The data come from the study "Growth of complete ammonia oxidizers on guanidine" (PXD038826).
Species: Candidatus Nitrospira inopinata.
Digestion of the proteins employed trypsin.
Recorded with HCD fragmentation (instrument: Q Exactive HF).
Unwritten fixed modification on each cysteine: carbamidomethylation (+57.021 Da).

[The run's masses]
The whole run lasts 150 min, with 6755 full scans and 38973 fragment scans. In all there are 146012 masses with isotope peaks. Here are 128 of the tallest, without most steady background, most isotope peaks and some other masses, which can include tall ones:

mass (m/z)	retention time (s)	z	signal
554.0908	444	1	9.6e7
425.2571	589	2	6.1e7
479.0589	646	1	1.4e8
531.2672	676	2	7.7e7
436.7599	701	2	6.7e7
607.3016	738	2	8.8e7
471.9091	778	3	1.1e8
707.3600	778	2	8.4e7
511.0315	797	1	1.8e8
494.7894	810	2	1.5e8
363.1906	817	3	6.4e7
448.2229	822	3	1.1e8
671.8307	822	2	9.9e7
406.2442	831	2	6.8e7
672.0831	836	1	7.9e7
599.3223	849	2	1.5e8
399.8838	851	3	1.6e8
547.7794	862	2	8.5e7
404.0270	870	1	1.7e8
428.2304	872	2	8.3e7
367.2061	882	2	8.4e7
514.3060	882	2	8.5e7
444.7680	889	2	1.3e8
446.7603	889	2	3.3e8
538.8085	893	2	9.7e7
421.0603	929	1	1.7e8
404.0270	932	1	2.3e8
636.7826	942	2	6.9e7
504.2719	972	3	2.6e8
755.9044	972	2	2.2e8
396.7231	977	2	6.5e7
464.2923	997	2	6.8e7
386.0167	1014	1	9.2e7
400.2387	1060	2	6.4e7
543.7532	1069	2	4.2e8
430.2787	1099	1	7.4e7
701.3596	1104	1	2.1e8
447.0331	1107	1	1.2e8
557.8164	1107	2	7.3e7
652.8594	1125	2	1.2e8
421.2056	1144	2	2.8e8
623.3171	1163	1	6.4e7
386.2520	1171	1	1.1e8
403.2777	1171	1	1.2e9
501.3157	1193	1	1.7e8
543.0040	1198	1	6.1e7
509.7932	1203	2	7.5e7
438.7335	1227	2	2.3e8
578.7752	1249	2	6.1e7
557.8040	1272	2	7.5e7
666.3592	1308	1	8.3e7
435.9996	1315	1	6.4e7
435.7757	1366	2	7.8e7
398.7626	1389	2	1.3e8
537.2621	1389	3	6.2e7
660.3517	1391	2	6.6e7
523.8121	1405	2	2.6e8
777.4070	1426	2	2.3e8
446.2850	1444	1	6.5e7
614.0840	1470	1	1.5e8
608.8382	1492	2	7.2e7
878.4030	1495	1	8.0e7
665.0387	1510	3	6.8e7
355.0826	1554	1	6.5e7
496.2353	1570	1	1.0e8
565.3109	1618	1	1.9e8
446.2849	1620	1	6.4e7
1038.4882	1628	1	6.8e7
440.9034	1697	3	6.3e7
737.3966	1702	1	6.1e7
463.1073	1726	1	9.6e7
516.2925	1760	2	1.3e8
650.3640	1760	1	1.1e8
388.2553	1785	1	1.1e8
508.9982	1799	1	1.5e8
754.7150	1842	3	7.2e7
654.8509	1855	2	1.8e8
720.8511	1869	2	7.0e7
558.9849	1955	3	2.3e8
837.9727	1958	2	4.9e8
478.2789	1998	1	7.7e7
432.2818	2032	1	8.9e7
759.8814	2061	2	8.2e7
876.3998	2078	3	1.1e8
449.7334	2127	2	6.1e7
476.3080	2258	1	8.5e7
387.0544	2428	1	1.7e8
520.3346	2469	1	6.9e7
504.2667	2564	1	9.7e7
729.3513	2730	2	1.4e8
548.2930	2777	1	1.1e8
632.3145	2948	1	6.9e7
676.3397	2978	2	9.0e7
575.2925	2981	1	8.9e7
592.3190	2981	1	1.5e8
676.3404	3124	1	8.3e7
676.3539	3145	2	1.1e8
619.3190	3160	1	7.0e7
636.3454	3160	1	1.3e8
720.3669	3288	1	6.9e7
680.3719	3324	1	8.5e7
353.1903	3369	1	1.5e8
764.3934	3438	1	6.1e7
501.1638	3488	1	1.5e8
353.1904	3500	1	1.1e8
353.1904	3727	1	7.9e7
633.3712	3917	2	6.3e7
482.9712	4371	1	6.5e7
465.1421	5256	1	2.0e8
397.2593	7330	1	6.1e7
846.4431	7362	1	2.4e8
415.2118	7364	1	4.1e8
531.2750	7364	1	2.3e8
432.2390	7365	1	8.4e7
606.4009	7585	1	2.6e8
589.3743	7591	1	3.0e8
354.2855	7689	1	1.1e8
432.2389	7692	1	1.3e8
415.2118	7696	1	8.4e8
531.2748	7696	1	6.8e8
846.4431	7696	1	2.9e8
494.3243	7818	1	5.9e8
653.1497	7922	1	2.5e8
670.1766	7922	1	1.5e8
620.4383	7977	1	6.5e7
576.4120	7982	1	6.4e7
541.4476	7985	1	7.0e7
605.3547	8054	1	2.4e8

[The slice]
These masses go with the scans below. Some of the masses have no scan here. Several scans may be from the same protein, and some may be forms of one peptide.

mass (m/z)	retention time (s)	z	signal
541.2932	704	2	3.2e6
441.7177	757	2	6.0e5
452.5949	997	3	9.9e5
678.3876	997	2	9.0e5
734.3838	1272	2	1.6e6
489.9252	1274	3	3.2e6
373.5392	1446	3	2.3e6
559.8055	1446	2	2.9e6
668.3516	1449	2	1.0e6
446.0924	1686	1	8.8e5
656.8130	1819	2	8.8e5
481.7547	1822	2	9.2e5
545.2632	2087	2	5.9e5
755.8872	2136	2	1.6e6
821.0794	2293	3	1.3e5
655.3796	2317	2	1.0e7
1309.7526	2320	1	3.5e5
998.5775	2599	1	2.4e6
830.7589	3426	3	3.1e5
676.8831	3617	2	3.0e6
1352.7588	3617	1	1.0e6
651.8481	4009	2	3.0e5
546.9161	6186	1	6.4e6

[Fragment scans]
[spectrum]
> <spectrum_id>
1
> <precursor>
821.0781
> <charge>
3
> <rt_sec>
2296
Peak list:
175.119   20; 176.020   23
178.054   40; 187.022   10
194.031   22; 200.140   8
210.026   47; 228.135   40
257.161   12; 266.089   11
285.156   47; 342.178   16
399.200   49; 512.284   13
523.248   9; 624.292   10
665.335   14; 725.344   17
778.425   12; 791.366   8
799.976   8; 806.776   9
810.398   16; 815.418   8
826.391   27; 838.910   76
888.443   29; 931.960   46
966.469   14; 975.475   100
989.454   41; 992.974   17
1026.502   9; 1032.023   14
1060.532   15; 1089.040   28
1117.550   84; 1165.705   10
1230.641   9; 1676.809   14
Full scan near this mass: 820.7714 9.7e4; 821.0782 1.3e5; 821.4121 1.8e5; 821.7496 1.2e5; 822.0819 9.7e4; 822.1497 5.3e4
Putative IDs:
  [+43.0058]-AIGGGLSSVGGGSSTIKYTTTSSSSR (confidence 90%)
From: Keratin, type II cytoskeletal 6A (KRT6A, P02538, Homo sapiens) (or a close relative), a common contaminant
Peak identities: 175.119 = y1 | 200.140 = a2 | 228.135 = b2 | 257.161 = a3 | 285.156 = b3 | 342.178 = b4 | 399.200 = b5 | 512.284 = b6 | 523.248 = y5 | 624.292 = y6 | 725.344 = y7 | 810.398 = y16++ | 826.391 = y8 | 838.910 = y17++ | 888.443 = y18++ | 931.960 = y19++ | 966.469 = y20-H2O++ | 975.475 = y20++ | 989.454 = y9 | 1032.023 = y21++ | 1060.532 = y22++ | 1089.040 = y23++ | 1117.550 = y10 | 1230.641 = y11 | 1676.809 = y17

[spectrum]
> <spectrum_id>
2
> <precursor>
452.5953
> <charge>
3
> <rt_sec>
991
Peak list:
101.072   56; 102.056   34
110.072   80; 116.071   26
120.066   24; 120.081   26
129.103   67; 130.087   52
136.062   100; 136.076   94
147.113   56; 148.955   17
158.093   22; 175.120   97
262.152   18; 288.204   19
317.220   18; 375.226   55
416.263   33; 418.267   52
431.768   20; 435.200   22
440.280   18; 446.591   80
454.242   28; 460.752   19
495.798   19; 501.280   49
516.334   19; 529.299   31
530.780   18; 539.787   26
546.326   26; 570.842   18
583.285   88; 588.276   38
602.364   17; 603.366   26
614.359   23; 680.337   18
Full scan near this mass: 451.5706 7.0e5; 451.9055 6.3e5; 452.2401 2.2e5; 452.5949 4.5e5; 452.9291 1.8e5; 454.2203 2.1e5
Putative IDs:
  QSVREPLQTGIK (confidence 99%)
From: ATP synthase subunit alpha (atpA, A0A0S4KSK2, Candidatus Nitrospira)
Peak identities: 101.072 = a1 | 102.056 = imm(E) | 129.103 = y1-H2O | 130.087 = y1-NH3 | 147.113 = y1 | 317.220 = y3 | 418.267 = y4 | 446.591 = p-H2O+++ | 454.242 = b4-NH3 | 460.752 = b8-H2O++ | 529.299 = y5-NH3 | 539.787 = b10-H2O++ | 546.326 = y5 | 570.842 = y10++ | 583.285 = b5-NH3 | 614.359 = y11++ | 680.337 = b6-NH3

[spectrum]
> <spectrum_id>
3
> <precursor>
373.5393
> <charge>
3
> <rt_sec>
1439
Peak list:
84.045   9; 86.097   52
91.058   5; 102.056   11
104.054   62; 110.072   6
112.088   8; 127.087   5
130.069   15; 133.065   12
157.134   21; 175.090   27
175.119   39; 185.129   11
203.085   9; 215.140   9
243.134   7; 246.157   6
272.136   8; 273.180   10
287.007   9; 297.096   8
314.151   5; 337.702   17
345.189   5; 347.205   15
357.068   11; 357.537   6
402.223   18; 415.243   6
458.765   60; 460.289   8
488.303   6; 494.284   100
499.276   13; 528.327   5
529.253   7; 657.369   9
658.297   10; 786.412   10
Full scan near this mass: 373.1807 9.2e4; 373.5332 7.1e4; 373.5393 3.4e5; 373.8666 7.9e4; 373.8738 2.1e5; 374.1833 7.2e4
Putative IDs:
  MALEELTRR (confidence 99%)
From: Putative Orotate phosphoribosyltransferase (Modular protein) (NITINOP_0950, A0A0S4KPK5, Candidatus Nitrospira)
Peak identities: 84.045 = imm(E-H2O) | 86.097 = imm(L/I) | 102.056 = imm(E) | 104.054 = imm(M) | 112.088 = imm(R-NH3) | 157.134 = int(AL-CO) | 175.090 = a2 | 175.119 = y1 | 185.129 = int(AL) | 203.085 = b2 | 215.140 = int(LT) | 243.134 = int(LE) | 273.180 = y4++ | 337.702 = y5++ | 402.223 = y6++ | 415.243 = y3-NH3 | 458.765 = y7++ | 494.284 = y8++ | 528.327 = y4-NH3 | 657.369 = y5-NH3 | 786.412 = y6-NH3

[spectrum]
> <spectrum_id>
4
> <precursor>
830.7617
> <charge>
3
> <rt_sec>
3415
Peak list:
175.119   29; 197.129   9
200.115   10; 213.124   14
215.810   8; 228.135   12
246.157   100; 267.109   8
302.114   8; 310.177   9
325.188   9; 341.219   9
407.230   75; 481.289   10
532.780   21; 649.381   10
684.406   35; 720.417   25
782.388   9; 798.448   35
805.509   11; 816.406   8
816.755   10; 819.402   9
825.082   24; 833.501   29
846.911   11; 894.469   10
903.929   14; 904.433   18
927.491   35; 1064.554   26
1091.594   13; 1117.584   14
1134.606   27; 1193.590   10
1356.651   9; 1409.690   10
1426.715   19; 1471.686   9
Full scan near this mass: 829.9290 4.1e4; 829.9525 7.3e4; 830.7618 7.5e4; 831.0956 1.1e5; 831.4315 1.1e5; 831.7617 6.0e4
Putative IDs:
  [+43.0058]-RIPAPAAIWDYEHENPLLDAR (confidence 80%)
From: Depupylase (dop, A0A0S4L0N7, Candidatus Nitrospira), if the peptide is right
Peak identities: 175.119 = y1 | 200.115 = b1 | 246.157 = y2 | 267.109 = int(EH) | 302.114 = int(WD) | 325.188 = int(NPL) | 481.289 = b4 | 532.780 = y9++ | 649.381 = b6 | 684.406 = y6 | 720.417 = b7 | 782.388 = b13++ | 798.448 = y7 | 805.509 = a8 | 825.082 = p-NH3+++ | 833.501 = b8 | 846.911 = b14++ | 903.929 = b15++ | 904.433 = b15++ isotope | 927.491 = y8 | 1064.554 = y9 | 1117.584 = b10-NH3 | 1134.606 = b10 | 1193.590 = y10 | 1356.651 = y11 | 1409.690 = b12-NH3 | 1426.715 = b12 | 1471.686 = y12

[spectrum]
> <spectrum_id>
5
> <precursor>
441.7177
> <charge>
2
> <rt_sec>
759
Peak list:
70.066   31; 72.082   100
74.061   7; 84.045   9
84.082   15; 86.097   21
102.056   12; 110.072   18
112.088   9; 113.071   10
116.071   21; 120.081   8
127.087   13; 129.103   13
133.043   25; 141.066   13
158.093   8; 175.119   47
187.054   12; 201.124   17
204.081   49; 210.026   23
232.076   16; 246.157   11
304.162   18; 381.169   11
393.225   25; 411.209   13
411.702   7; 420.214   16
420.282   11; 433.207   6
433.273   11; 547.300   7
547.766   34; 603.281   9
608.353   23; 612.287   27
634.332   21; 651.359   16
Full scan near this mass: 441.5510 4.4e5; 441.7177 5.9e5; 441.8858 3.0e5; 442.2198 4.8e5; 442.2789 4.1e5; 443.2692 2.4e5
Putative IDs:
  CASK[+43.0058]FAR (confidence 90%)
From: Depupylase (dop, A0A0S4L0N7, Candidatus Nitrospira)
Peak identities: 112.088 = imm(R-NH3) | 120.081 = imm(F) | 133.043 = a1 | 158.093 = y1-NH3 | 175.119 = y1 | 204.081 = a2 | 232.076 = b2 | 246.157 = y2 | 393.225 = y3 | 433.207 = p-NH3++ | 547.300 = y4-NH3 | 634.332 = y5-NH3 | 651.359 = y5

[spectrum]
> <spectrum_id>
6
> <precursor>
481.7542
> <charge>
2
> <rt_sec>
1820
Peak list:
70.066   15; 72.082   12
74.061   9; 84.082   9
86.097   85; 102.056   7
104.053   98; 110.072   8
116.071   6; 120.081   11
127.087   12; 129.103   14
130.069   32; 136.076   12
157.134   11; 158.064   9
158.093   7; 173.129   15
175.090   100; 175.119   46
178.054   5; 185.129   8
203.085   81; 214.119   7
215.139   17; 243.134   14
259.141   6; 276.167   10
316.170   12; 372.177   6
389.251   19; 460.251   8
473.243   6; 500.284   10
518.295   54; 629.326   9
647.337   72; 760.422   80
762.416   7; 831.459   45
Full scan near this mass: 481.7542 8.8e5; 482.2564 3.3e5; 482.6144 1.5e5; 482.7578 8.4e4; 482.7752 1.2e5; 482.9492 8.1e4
Putative IDs:
  MALEELTR (confidence 99%)
From: Putative Orotate phosphoribosyltransferase (Modular protein) (NITINOP_0950, A0A0S4KPK5, Candidatus Nitrospira)
Peak identities: 74.061 = imm(T) | 86.097 = imm(L/I) | 102.056 = imm(E) | 104.053 = imm(M) | 157.134 = int(AL-CO) | 158.093 = y1-NH3 | 175.090 = a2 | 175.119 = y1 | 185.129 = int(AL) | 203.085 = b2 | 215.139 = int(LT) | 243.134 = int(LE) | 259.141 = y2-NH3 | 276.167 = y2 | 316.170 = b3 | 372.177 = int(LEE) | 389.251 = y3 | 473.243 = p-NH3++ | 500.284 = y4-H2O | 518.295 = y4 | 629.326 = y5-H2O | 647.337 = y5 | 760.422 = y6 | 831.459 = y7

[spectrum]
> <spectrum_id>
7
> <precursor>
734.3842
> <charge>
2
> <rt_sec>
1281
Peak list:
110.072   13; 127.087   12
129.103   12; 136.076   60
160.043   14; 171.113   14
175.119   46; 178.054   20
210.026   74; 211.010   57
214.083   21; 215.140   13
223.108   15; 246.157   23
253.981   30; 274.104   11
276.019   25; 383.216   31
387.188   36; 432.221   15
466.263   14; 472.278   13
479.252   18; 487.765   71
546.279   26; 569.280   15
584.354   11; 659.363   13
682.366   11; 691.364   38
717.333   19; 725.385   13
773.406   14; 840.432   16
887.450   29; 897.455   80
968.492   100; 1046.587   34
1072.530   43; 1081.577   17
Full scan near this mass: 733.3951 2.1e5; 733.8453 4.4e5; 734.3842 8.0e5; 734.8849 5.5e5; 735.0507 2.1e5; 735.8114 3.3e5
Putative IDs:
  IGTDIAGGTIHAGER (confidence 99%)
From: Putative Orotate phosphoribosyltransferase (Modular protein) (NITINOP_0950, A0A0S4KPK5, Candidatus Nitrospira)
Peak identities: 110.072 = imm(H) | 171.113 = b2 | 175.119 = y1 | 274.104 = int(GTD) | 387.188 = b4 | 432.221 = y4 | 569.280 = y5 | 682.366 = y6 | 840.432 = y8 | 897.455 = y9 | 968.492 = y10 | 1081.577 = y11

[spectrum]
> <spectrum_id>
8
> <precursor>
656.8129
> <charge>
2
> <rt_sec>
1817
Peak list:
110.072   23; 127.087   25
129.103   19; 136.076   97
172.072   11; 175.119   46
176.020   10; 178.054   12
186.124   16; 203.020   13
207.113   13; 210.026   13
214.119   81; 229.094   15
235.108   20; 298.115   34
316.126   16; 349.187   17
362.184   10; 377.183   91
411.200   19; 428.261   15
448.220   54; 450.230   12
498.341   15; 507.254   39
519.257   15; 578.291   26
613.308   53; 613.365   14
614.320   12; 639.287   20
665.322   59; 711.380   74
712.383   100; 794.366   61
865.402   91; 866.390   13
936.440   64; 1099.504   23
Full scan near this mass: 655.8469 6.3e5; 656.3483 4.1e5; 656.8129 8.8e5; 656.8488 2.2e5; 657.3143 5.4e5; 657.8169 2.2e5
Putative IDs:
  [+43.0058]-GIYAAESAGSSTR (confidence 90%)
From: Uncharacterized protein (NITINOP_1833, A0A0S4KUD8, Candidatus Nitrospira)
Peak identities: 136.076 = imm(Y) | 175.119 = y1 | 186.124 = a2 | 207.113 = int(YA-CO) | 214.119 = b2 | 235.108 = int(YA) | 349.187 = a3 | 377.183 = b3 | 448.220 = b4 | 450.230 = y4 | 507.254 = y5 | 519.257 = b5 | 578.291 = y6 | 665.322 = y7 | 794.366 = y8 | 865.402 = y9 | 936.440 = y10 | 1099.504 = y11

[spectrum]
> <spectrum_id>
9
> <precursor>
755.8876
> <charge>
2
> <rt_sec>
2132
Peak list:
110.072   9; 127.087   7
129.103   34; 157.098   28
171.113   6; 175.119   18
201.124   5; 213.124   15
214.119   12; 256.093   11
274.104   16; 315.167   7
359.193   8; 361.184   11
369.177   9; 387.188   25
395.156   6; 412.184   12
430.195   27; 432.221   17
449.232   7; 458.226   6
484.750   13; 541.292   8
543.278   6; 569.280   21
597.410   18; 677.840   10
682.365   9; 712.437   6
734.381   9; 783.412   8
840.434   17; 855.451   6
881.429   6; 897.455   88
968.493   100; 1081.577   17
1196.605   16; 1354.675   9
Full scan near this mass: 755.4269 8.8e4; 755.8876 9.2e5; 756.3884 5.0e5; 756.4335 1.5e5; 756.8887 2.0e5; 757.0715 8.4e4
Against scan 7, the neutral mass is about 43.01 Da heavier. Shared peaks include scan 7's y1, y4, y5, y6, y8, y9, y10 and y11. Shifted by that mass: scan 7's b2 to 214.119, b4 to 430.195.
Putative IDs:
  [+43.0058]-IGTDIAGGTIHAGER (confidence 90%)
From: Putative Orotate phosphoribosyltransferase (Modular protein) (NITINOP_0950, A0A0S4KPK5, Candidatus Nitrospira)
Peak identities: 110.072 = imm(H) | 129.103 = a1 | 157.098 = b1 | 175.119 = y1 | 214.119 = b2 | 256.093 = int(GTD-H2O) | 274.104 = int(GTD) | 315.167 = b3 | 361.184 = y3 | 387.188 = int(GTDI) | 412.184 = b4-H2O | 430.195 = b4 | 432.221 = y4 | 449.232 = y9++ | 484.750 = y10++ | 541.292 = y11++ | 543.278 = b5 | 569.280 = y5 | 677.840 = y14++ | 682.365 = y6 | 783.412 = y7 | 840.434 = y8 | 897.455 = y9 | 968.493 = y10 | 1081.577 = y11 | 1196.605 = y12 | 1354.675 = y14

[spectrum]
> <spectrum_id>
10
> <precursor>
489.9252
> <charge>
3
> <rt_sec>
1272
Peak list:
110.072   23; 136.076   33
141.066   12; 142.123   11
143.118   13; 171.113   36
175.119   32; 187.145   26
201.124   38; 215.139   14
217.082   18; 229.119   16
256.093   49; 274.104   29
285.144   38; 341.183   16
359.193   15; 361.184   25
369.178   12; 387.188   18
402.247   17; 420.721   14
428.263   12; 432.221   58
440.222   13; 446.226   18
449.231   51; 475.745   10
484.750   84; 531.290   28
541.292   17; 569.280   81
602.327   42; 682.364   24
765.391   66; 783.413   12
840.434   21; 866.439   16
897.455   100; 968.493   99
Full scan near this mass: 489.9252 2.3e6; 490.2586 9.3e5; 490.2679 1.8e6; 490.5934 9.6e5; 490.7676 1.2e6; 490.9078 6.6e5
The same neutral mass as scan 7, at another charge and at about the same time. Recurring here: that scan's b4, y1, y4, y5, y6, y8, y9 and y10.
Putative IDs:
  IGTDIAGGTIHAGER (confidence 99%)
From: Putative Orotate phosphoribosyltransferase (Modular protein) (NITINOP_0950, A0A0S4KPK5, Candidatus Nitrospira)
Peak identities: 110.072 = imm(H) | 143.118 = a2 | 171.113 = b2 | 175.119 = y1 | 187.145 = int(TI-CO) | 201.124 = int(DI-CO) | 215.139 = int(TI) | 217.082 = int(TD) | 229.119 = int(DI) | 256.093 = int(GTD-H2O) | 274.104 = int(GTD) | 285.144 = y5++ | 359.193 = a4 | 361.184 = y3 | 369.178 = b4-H2O | 387.188 = b4 | 420.721 = y8++ | 432.221 = y4 | 440.222 = y9-H2O++ | 449.231 = y9++ | 475.745 = y10-H2O++ | 484.750 = y10++ | 541.292 = y11++ | 569.280 = y5 | 682.364 = y6 | 783.413 = y7 | 840.434 = y8 | 897.455 = y9 | 968.493 = y10

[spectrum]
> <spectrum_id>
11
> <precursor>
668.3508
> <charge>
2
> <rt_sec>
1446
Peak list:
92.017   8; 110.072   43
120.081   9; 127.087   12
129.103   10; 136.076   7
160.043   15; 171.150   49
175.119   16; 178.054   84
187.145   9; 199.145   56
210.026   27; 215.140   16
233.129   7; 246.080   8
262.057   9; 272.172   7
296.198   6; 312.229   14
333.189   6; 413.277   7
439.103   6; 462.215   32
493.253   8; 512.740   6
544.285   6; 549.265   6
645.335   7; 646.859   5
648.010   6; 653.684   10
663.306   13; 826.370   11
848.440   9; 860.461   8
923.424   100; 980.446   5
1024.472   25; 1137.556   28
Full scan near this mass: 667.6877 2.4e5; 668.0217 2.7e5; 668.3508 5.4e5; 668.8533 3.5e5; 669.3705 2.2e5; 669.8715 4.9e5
Putative IDs:
  VVLTPYNSETGR (confidence 99%)
From: Putative Orotate phosphoribosyltransferase (Modular protein) (NITINOP_0950, A0A0S4KPK5, Candidatus Nitrospira)
Peak identities: 136.076 = imm(Y) | 171.150 = a2 | 175.119 = y1 | 187.145 = int(LT-CO) | 199.145 = b2 | 215.140 = int(LT) | 312.229 = b3 | 333.189 = y3 | 413.277 = b4 | 462.215 = y8++ | 512.740 = y9++ | 549.265 = y5 | 663.306 = y6 | 826.370 = y7 | 923.424 = y8 | 1024.472 = y9 | 1137.556 = y10

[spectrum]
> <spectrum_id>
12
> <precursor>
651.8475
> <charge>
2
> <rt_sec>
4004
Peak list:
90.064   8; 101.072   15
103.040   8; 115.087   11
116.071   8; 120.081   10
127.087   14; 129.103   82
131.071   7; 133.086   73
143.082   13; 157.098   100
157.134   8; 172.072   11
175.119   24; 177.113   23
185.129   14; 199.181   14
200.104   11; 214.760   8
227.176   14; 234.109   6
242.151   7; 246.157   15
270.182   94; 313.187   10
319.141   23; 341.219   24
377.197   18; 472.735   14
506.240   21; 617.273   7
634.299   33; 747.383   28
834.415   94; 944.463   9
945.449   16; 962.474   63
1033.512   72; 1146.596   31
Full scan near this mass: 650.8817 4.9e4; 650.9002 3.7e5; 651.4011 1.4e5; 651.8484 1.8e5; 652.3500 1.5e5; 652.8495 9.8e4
Putative IDs:
  [+43.0058]-ILAQSLQEMAR (confidence 85%)
From: Depupylase (dop, A0A0S4L0N7, Candidatus Nitrospira)
Peak identities: 101.072 = imm(Q) | 129.103 = a1 | 157.098 = b1 | 157.134 = int(LA-CO) | 175.119 = y1 | 185.129 = int(LA) | 200.104 = int(AQ) | 242.151 = int(LQ) | 246.157 = y2 | 270.182 = b2 | 313.187 = int(LAQ) | 341.219 = b3 | 377.197 = y3 | 472.735 = y8-H2O++ | 506.240 = y4 | 617.273 = y5-NH3 | 634.299 = y5 | 747.383 = y6 | 834.415 = y7 | 944.463 = y8-H2O | 945.449 = y8-NH3 | 962.474 = y8 | 1033.512 = y9 | 1146.596 = y10

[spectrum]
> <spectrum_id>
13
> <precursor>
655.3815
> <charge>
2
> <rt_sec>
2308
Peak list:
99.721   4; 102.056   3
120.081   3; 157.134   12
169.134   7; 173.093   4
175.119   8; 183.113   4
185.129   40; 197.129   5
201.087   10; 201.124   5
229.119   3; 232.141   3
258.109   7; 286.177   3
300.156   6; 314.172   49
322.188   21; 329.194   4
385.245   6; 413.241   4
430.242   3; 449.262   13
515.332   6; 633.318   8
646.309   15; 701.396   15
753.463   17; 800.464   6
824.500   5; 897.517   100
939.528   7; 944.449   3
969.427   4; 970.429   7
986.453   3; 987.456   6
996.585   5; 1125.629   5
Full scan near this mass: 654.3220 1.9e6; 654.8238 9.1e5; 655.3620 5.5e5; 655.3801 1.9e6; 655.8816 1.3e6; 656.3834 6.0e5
Putative IDs:
  IAEVPVGEALVGR (confidence 99%)
From: ATP synthase subunit alpha (atpA, A0A0S4KSK2, Candidatus Nitrospira)
Peak identities: 102.056 = imm(E) | 157.134 = a2 | 169.134 = int(VP-CO) | 173.093 = int(AE-CO) | 175.119 = y1 | 185.129 = b2 | 197.129 = int(VP) | 201.087 = int(AE) | 201.124 = int(EV-CO) | 229.119 = int(EV) | 232.141 = y2 | 258.109 = int(GEA) | 286.177 = a3 | 300.156 = int(AEV) | 314.172 = b3 | 385.245 = a4 | 413.241 = b4 | 449.262 = y9++ | 515.332 = y5 | 701.396 = y7 | 800.464 = y8 | 897.517 = y9 | 996.585 = y10 | 1125.629 = y11

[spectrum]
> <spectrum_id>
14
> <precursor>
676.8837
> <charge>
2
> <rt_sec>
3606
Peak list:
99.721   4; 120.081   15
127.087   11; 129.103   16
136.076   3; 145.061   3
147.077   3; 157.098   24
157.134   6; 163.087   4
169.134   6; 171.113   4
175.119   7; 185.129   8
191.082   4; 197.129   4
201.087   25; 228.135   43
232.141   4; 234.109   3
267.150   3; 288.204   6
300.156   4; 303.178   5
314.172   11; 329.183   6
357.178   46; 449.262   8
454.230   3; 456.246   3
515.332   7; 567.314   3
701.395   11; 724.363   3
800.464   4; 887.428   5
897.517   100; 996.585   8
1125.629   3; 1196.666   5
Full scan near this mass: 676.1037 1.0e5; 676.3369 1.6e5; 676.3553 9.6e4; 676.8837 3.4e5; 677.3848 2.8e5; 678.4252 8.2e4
Against scan 13, this peptide measures about 43.00 Da heavier. The peaks in common include that scan's y2, y5, y7, y8, y9, y9++, y10 and y11. Shifted by that mass: that scan's b2 to 228.135, b3 to 357.178, b4 to 456.246.
Putative IDs:
  [+43.0058]-IAEVPVGEALVGR (confidence 85%)
From: ATP synthase subunit alpha (atpA, A0A0S4KSK2, Candidatus Nitrospira)
Peak identities: 129.103 = a1 | 157.098 = b1 | 157.134 = int(AL-CO) | 169.134 = int(VP-CO) | 175.119 = y1 | 185.129 = int(AL) | 197.129 = int(VP) | 201.087 = int(AE) | 228.135 = b2 | 232.141 = y2 | 300.156 = int(AEV) | 314.172 = int(EAL) | 329.183 = a3 | 357.178 = b3 | 449.262 = y9++ | 454.230 = int(PVGEA) | 456.246 = b4 | 515.332 = y5 | 567.314 = int(PVGEAL) | 701.395 = y7 | 800.464 = y8 | 897.517 = y9 | 996.585 = y10 | 1125.629 = y11 | 1196.666 = y12

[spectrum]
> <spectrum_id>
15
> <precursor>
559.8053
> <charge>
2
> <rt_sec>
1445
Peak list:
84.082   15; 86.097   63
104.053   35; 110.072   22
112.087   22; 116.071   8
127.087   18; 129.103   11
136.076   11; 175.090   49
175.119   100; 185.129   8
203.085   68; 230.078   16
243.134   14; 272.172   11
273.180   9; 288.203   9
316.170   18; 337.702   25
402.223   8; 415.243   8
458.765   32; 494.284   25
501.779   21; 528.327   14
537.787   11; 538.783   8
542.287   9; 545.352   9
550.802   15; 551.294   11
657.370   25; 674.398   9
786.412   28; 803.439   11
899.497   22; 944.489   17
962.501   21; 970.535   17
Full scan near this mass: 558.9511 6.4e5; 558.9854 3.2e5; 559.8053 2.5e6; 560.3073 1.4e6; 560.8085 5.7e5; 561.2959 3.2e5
The same neutral mass as scan 3, in a different charge state and at about the same time. Recurring here: that scan's b2, y1, y4++, y5++, y6++, y7++ and y8++.
Putative IDs:
  MALEELTRR (confidence 99%)
From: Putative Orotate phosphoribosyltransferase (Modular protein) (NITINOP_0950, A0A0S4KPK5, Candidatus Nitrospira)
Peak identities: 86.097 = imm(L/I) | 104.053 = imm(M) | 112.087 = imm(R-NH3) | 175.090 = a2 | 175.119 = y1 | 185.129 = int(AL) | 203.085 = b2 | 243.134 = int(LE) | 273.180 = y4++ | 316.170 = b3 | 337.702 = y5++ | 402.223 = y6++ | 415.243 = y3-NH3 | 458.765 = y7++ | 494.284 = y8++ | 528.327 = y4-NH3 | 545.352 = y4 | 550.802 = p-H2O++ | 551.294 = p-NH3++ | 657.370 = y5-NH3 | 674.398 = y5 | 786.412 = y6-NH3 | 803.439 = y6 | 899.497 = y7-NH3 | 944.489 = b8 | 970.535 = y8-NH3

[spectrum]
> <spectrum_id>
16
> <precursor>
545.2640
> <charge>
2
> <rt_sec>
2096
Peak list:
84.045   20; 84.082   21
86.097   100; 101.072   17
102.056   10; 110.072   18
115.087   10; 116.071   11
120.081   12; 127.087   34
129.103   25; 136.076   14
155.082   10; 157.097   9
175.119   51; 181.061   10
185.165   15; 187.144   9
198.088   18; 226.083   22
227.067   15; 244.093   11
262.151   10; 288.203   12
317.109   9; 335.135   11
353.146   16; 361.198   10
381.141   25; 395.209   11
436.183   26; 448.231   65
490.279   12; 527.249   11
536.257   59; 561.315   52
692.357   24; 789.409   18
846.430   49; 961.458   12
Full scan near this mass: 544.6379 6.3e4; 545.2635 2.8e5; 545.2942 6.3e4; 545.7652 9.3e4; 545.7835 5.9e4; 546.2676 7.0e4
Putative IDs:
  QDGPMLSWR (confidence 99%)
From: Putative Orotate phosphoribosyltransferase (Modular protein) (NITINOP_0950, A0A0S4KPK5, Candidatus Nitrospira)
Peak identities: 84.045 = imm(Q-NH3) | 86.097 = imm(L/I) | 101.072 = a1 | 127.087 = int(GP-CO) | 155.082 = int(GP) | 175.119 = y1 | 226.083 = b2-H2O | 227.067 = b2-NH3 | 244.093 = b2 | 361.198 = y2 | 381.141 = b4-NH3 | 395.209 = y6++ | 448.231 = y3 | 536.257 = p-H2O++ | 561.315 = y4 | 692.357 = y5 | 789.409 = y6 | 846.430 = y7 | 961.458 = y8

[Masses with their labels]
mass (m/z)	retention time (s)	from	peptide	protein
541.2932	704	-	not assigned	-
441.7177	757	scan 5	CASK[+43.0058]FAR	dop
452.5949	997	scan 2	QSVREPLQTGIK	atpA
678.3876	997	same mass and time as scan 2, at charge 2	QSVREPLQTGIK	atpA
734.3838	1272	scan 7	IGTDIAGGTIHAGER	Putative Orotate phosphoribosyltransferase (Modular protein) (A0A0S4KPK5)
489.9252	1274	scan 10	IGTDIAGGTIHAGER	Putative Orotate phosphoribosyltransferase (Modular protein) (A0A0S4KPK5)
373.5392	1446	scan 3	MALEELTRR	Putative Orotate phosphoribosyltransferase (Modular protein) (A0A0S4KPK5)
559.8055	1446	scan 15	MALEELTRR	Putative Orotate phosphoribosyltransferase (Modular protein) (A0A0S4KPK5)
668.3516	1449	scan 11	VVLTPYNSETGR	Putative Orotate phosphoribosyltransferase (Modular protein) (A0A0S4KPK5)
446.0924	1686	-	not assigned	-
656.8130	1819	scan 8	[+43.0058]-GIYAAESAGSSTR	Uncharacterized protein (A0A0S4KUD8)
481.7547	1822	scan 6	MALEELTR	Putative Orotate phosphoribosyltransferase (Modular protein) (A0A0S4KPK5)
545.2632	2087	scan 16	QDGPMLSWR	Putative Orotate phosphoribosyltransferase (Modular protein) (A0A0S4KPK5)
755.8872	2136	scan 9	[+43.0058]-IGTDIAGGTIHAGER	Putative Orotate phosphoribosyltransferase (Modular protein) (A0A0S4KPK5)
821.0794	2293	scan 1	[+43.0058]-AIGGGLSSVGGGSSTIKYTTTSSSSR	KRT6A of Homo sapiens (or a close relative), a contaminant
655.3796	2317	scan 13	IAEVPVGEALVGR	atpA
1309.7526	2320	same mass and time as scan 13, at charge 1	IAEVPVGEALVGR	atpA
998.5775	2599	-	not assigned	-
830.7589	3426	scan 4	[+43.0058]-RIPAPAAIWDYEHENPLLDAR (uncertain)	dop, if the peptide is right
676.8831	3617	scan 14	[+43.0058]-IAEVPVGEALVGR	atpA
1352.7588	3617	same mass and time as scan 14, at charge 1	[+43.0058]-IAEVPVGEALVGR	atpA
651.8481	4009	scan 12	[+43.0058]-ILAQSLQEMAR	dop
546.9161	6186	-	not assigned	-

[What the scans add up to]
- Scans 2, 13 and 14: 2 peptides of ATP synthase subunit alpha (atpA, A0A0S4KSK2, Candidatus Nitrospira). These scans cover residues 94-106 and 140-151 of its 506 residues.
- Scans 3, 6, 7, 9, 10, 11, 15 and 16: 5 peptides of Putative Orotate phosphoribosyltransferase (Modular protein) (NITINOP_0950, A0A0S4KPK5, Candidatus Nitrospira). These scans cover residues 8-16, 136-162 and 237-245 of its 250 residues.
- Scans 5 and 12: 2 peptides of Depupylase (dop, A0A0S4L0N7, Candidatus Nitrospira). These scans cover residues 123-133 and 439-445 of its 499 residues. Scan 4 may belong here too.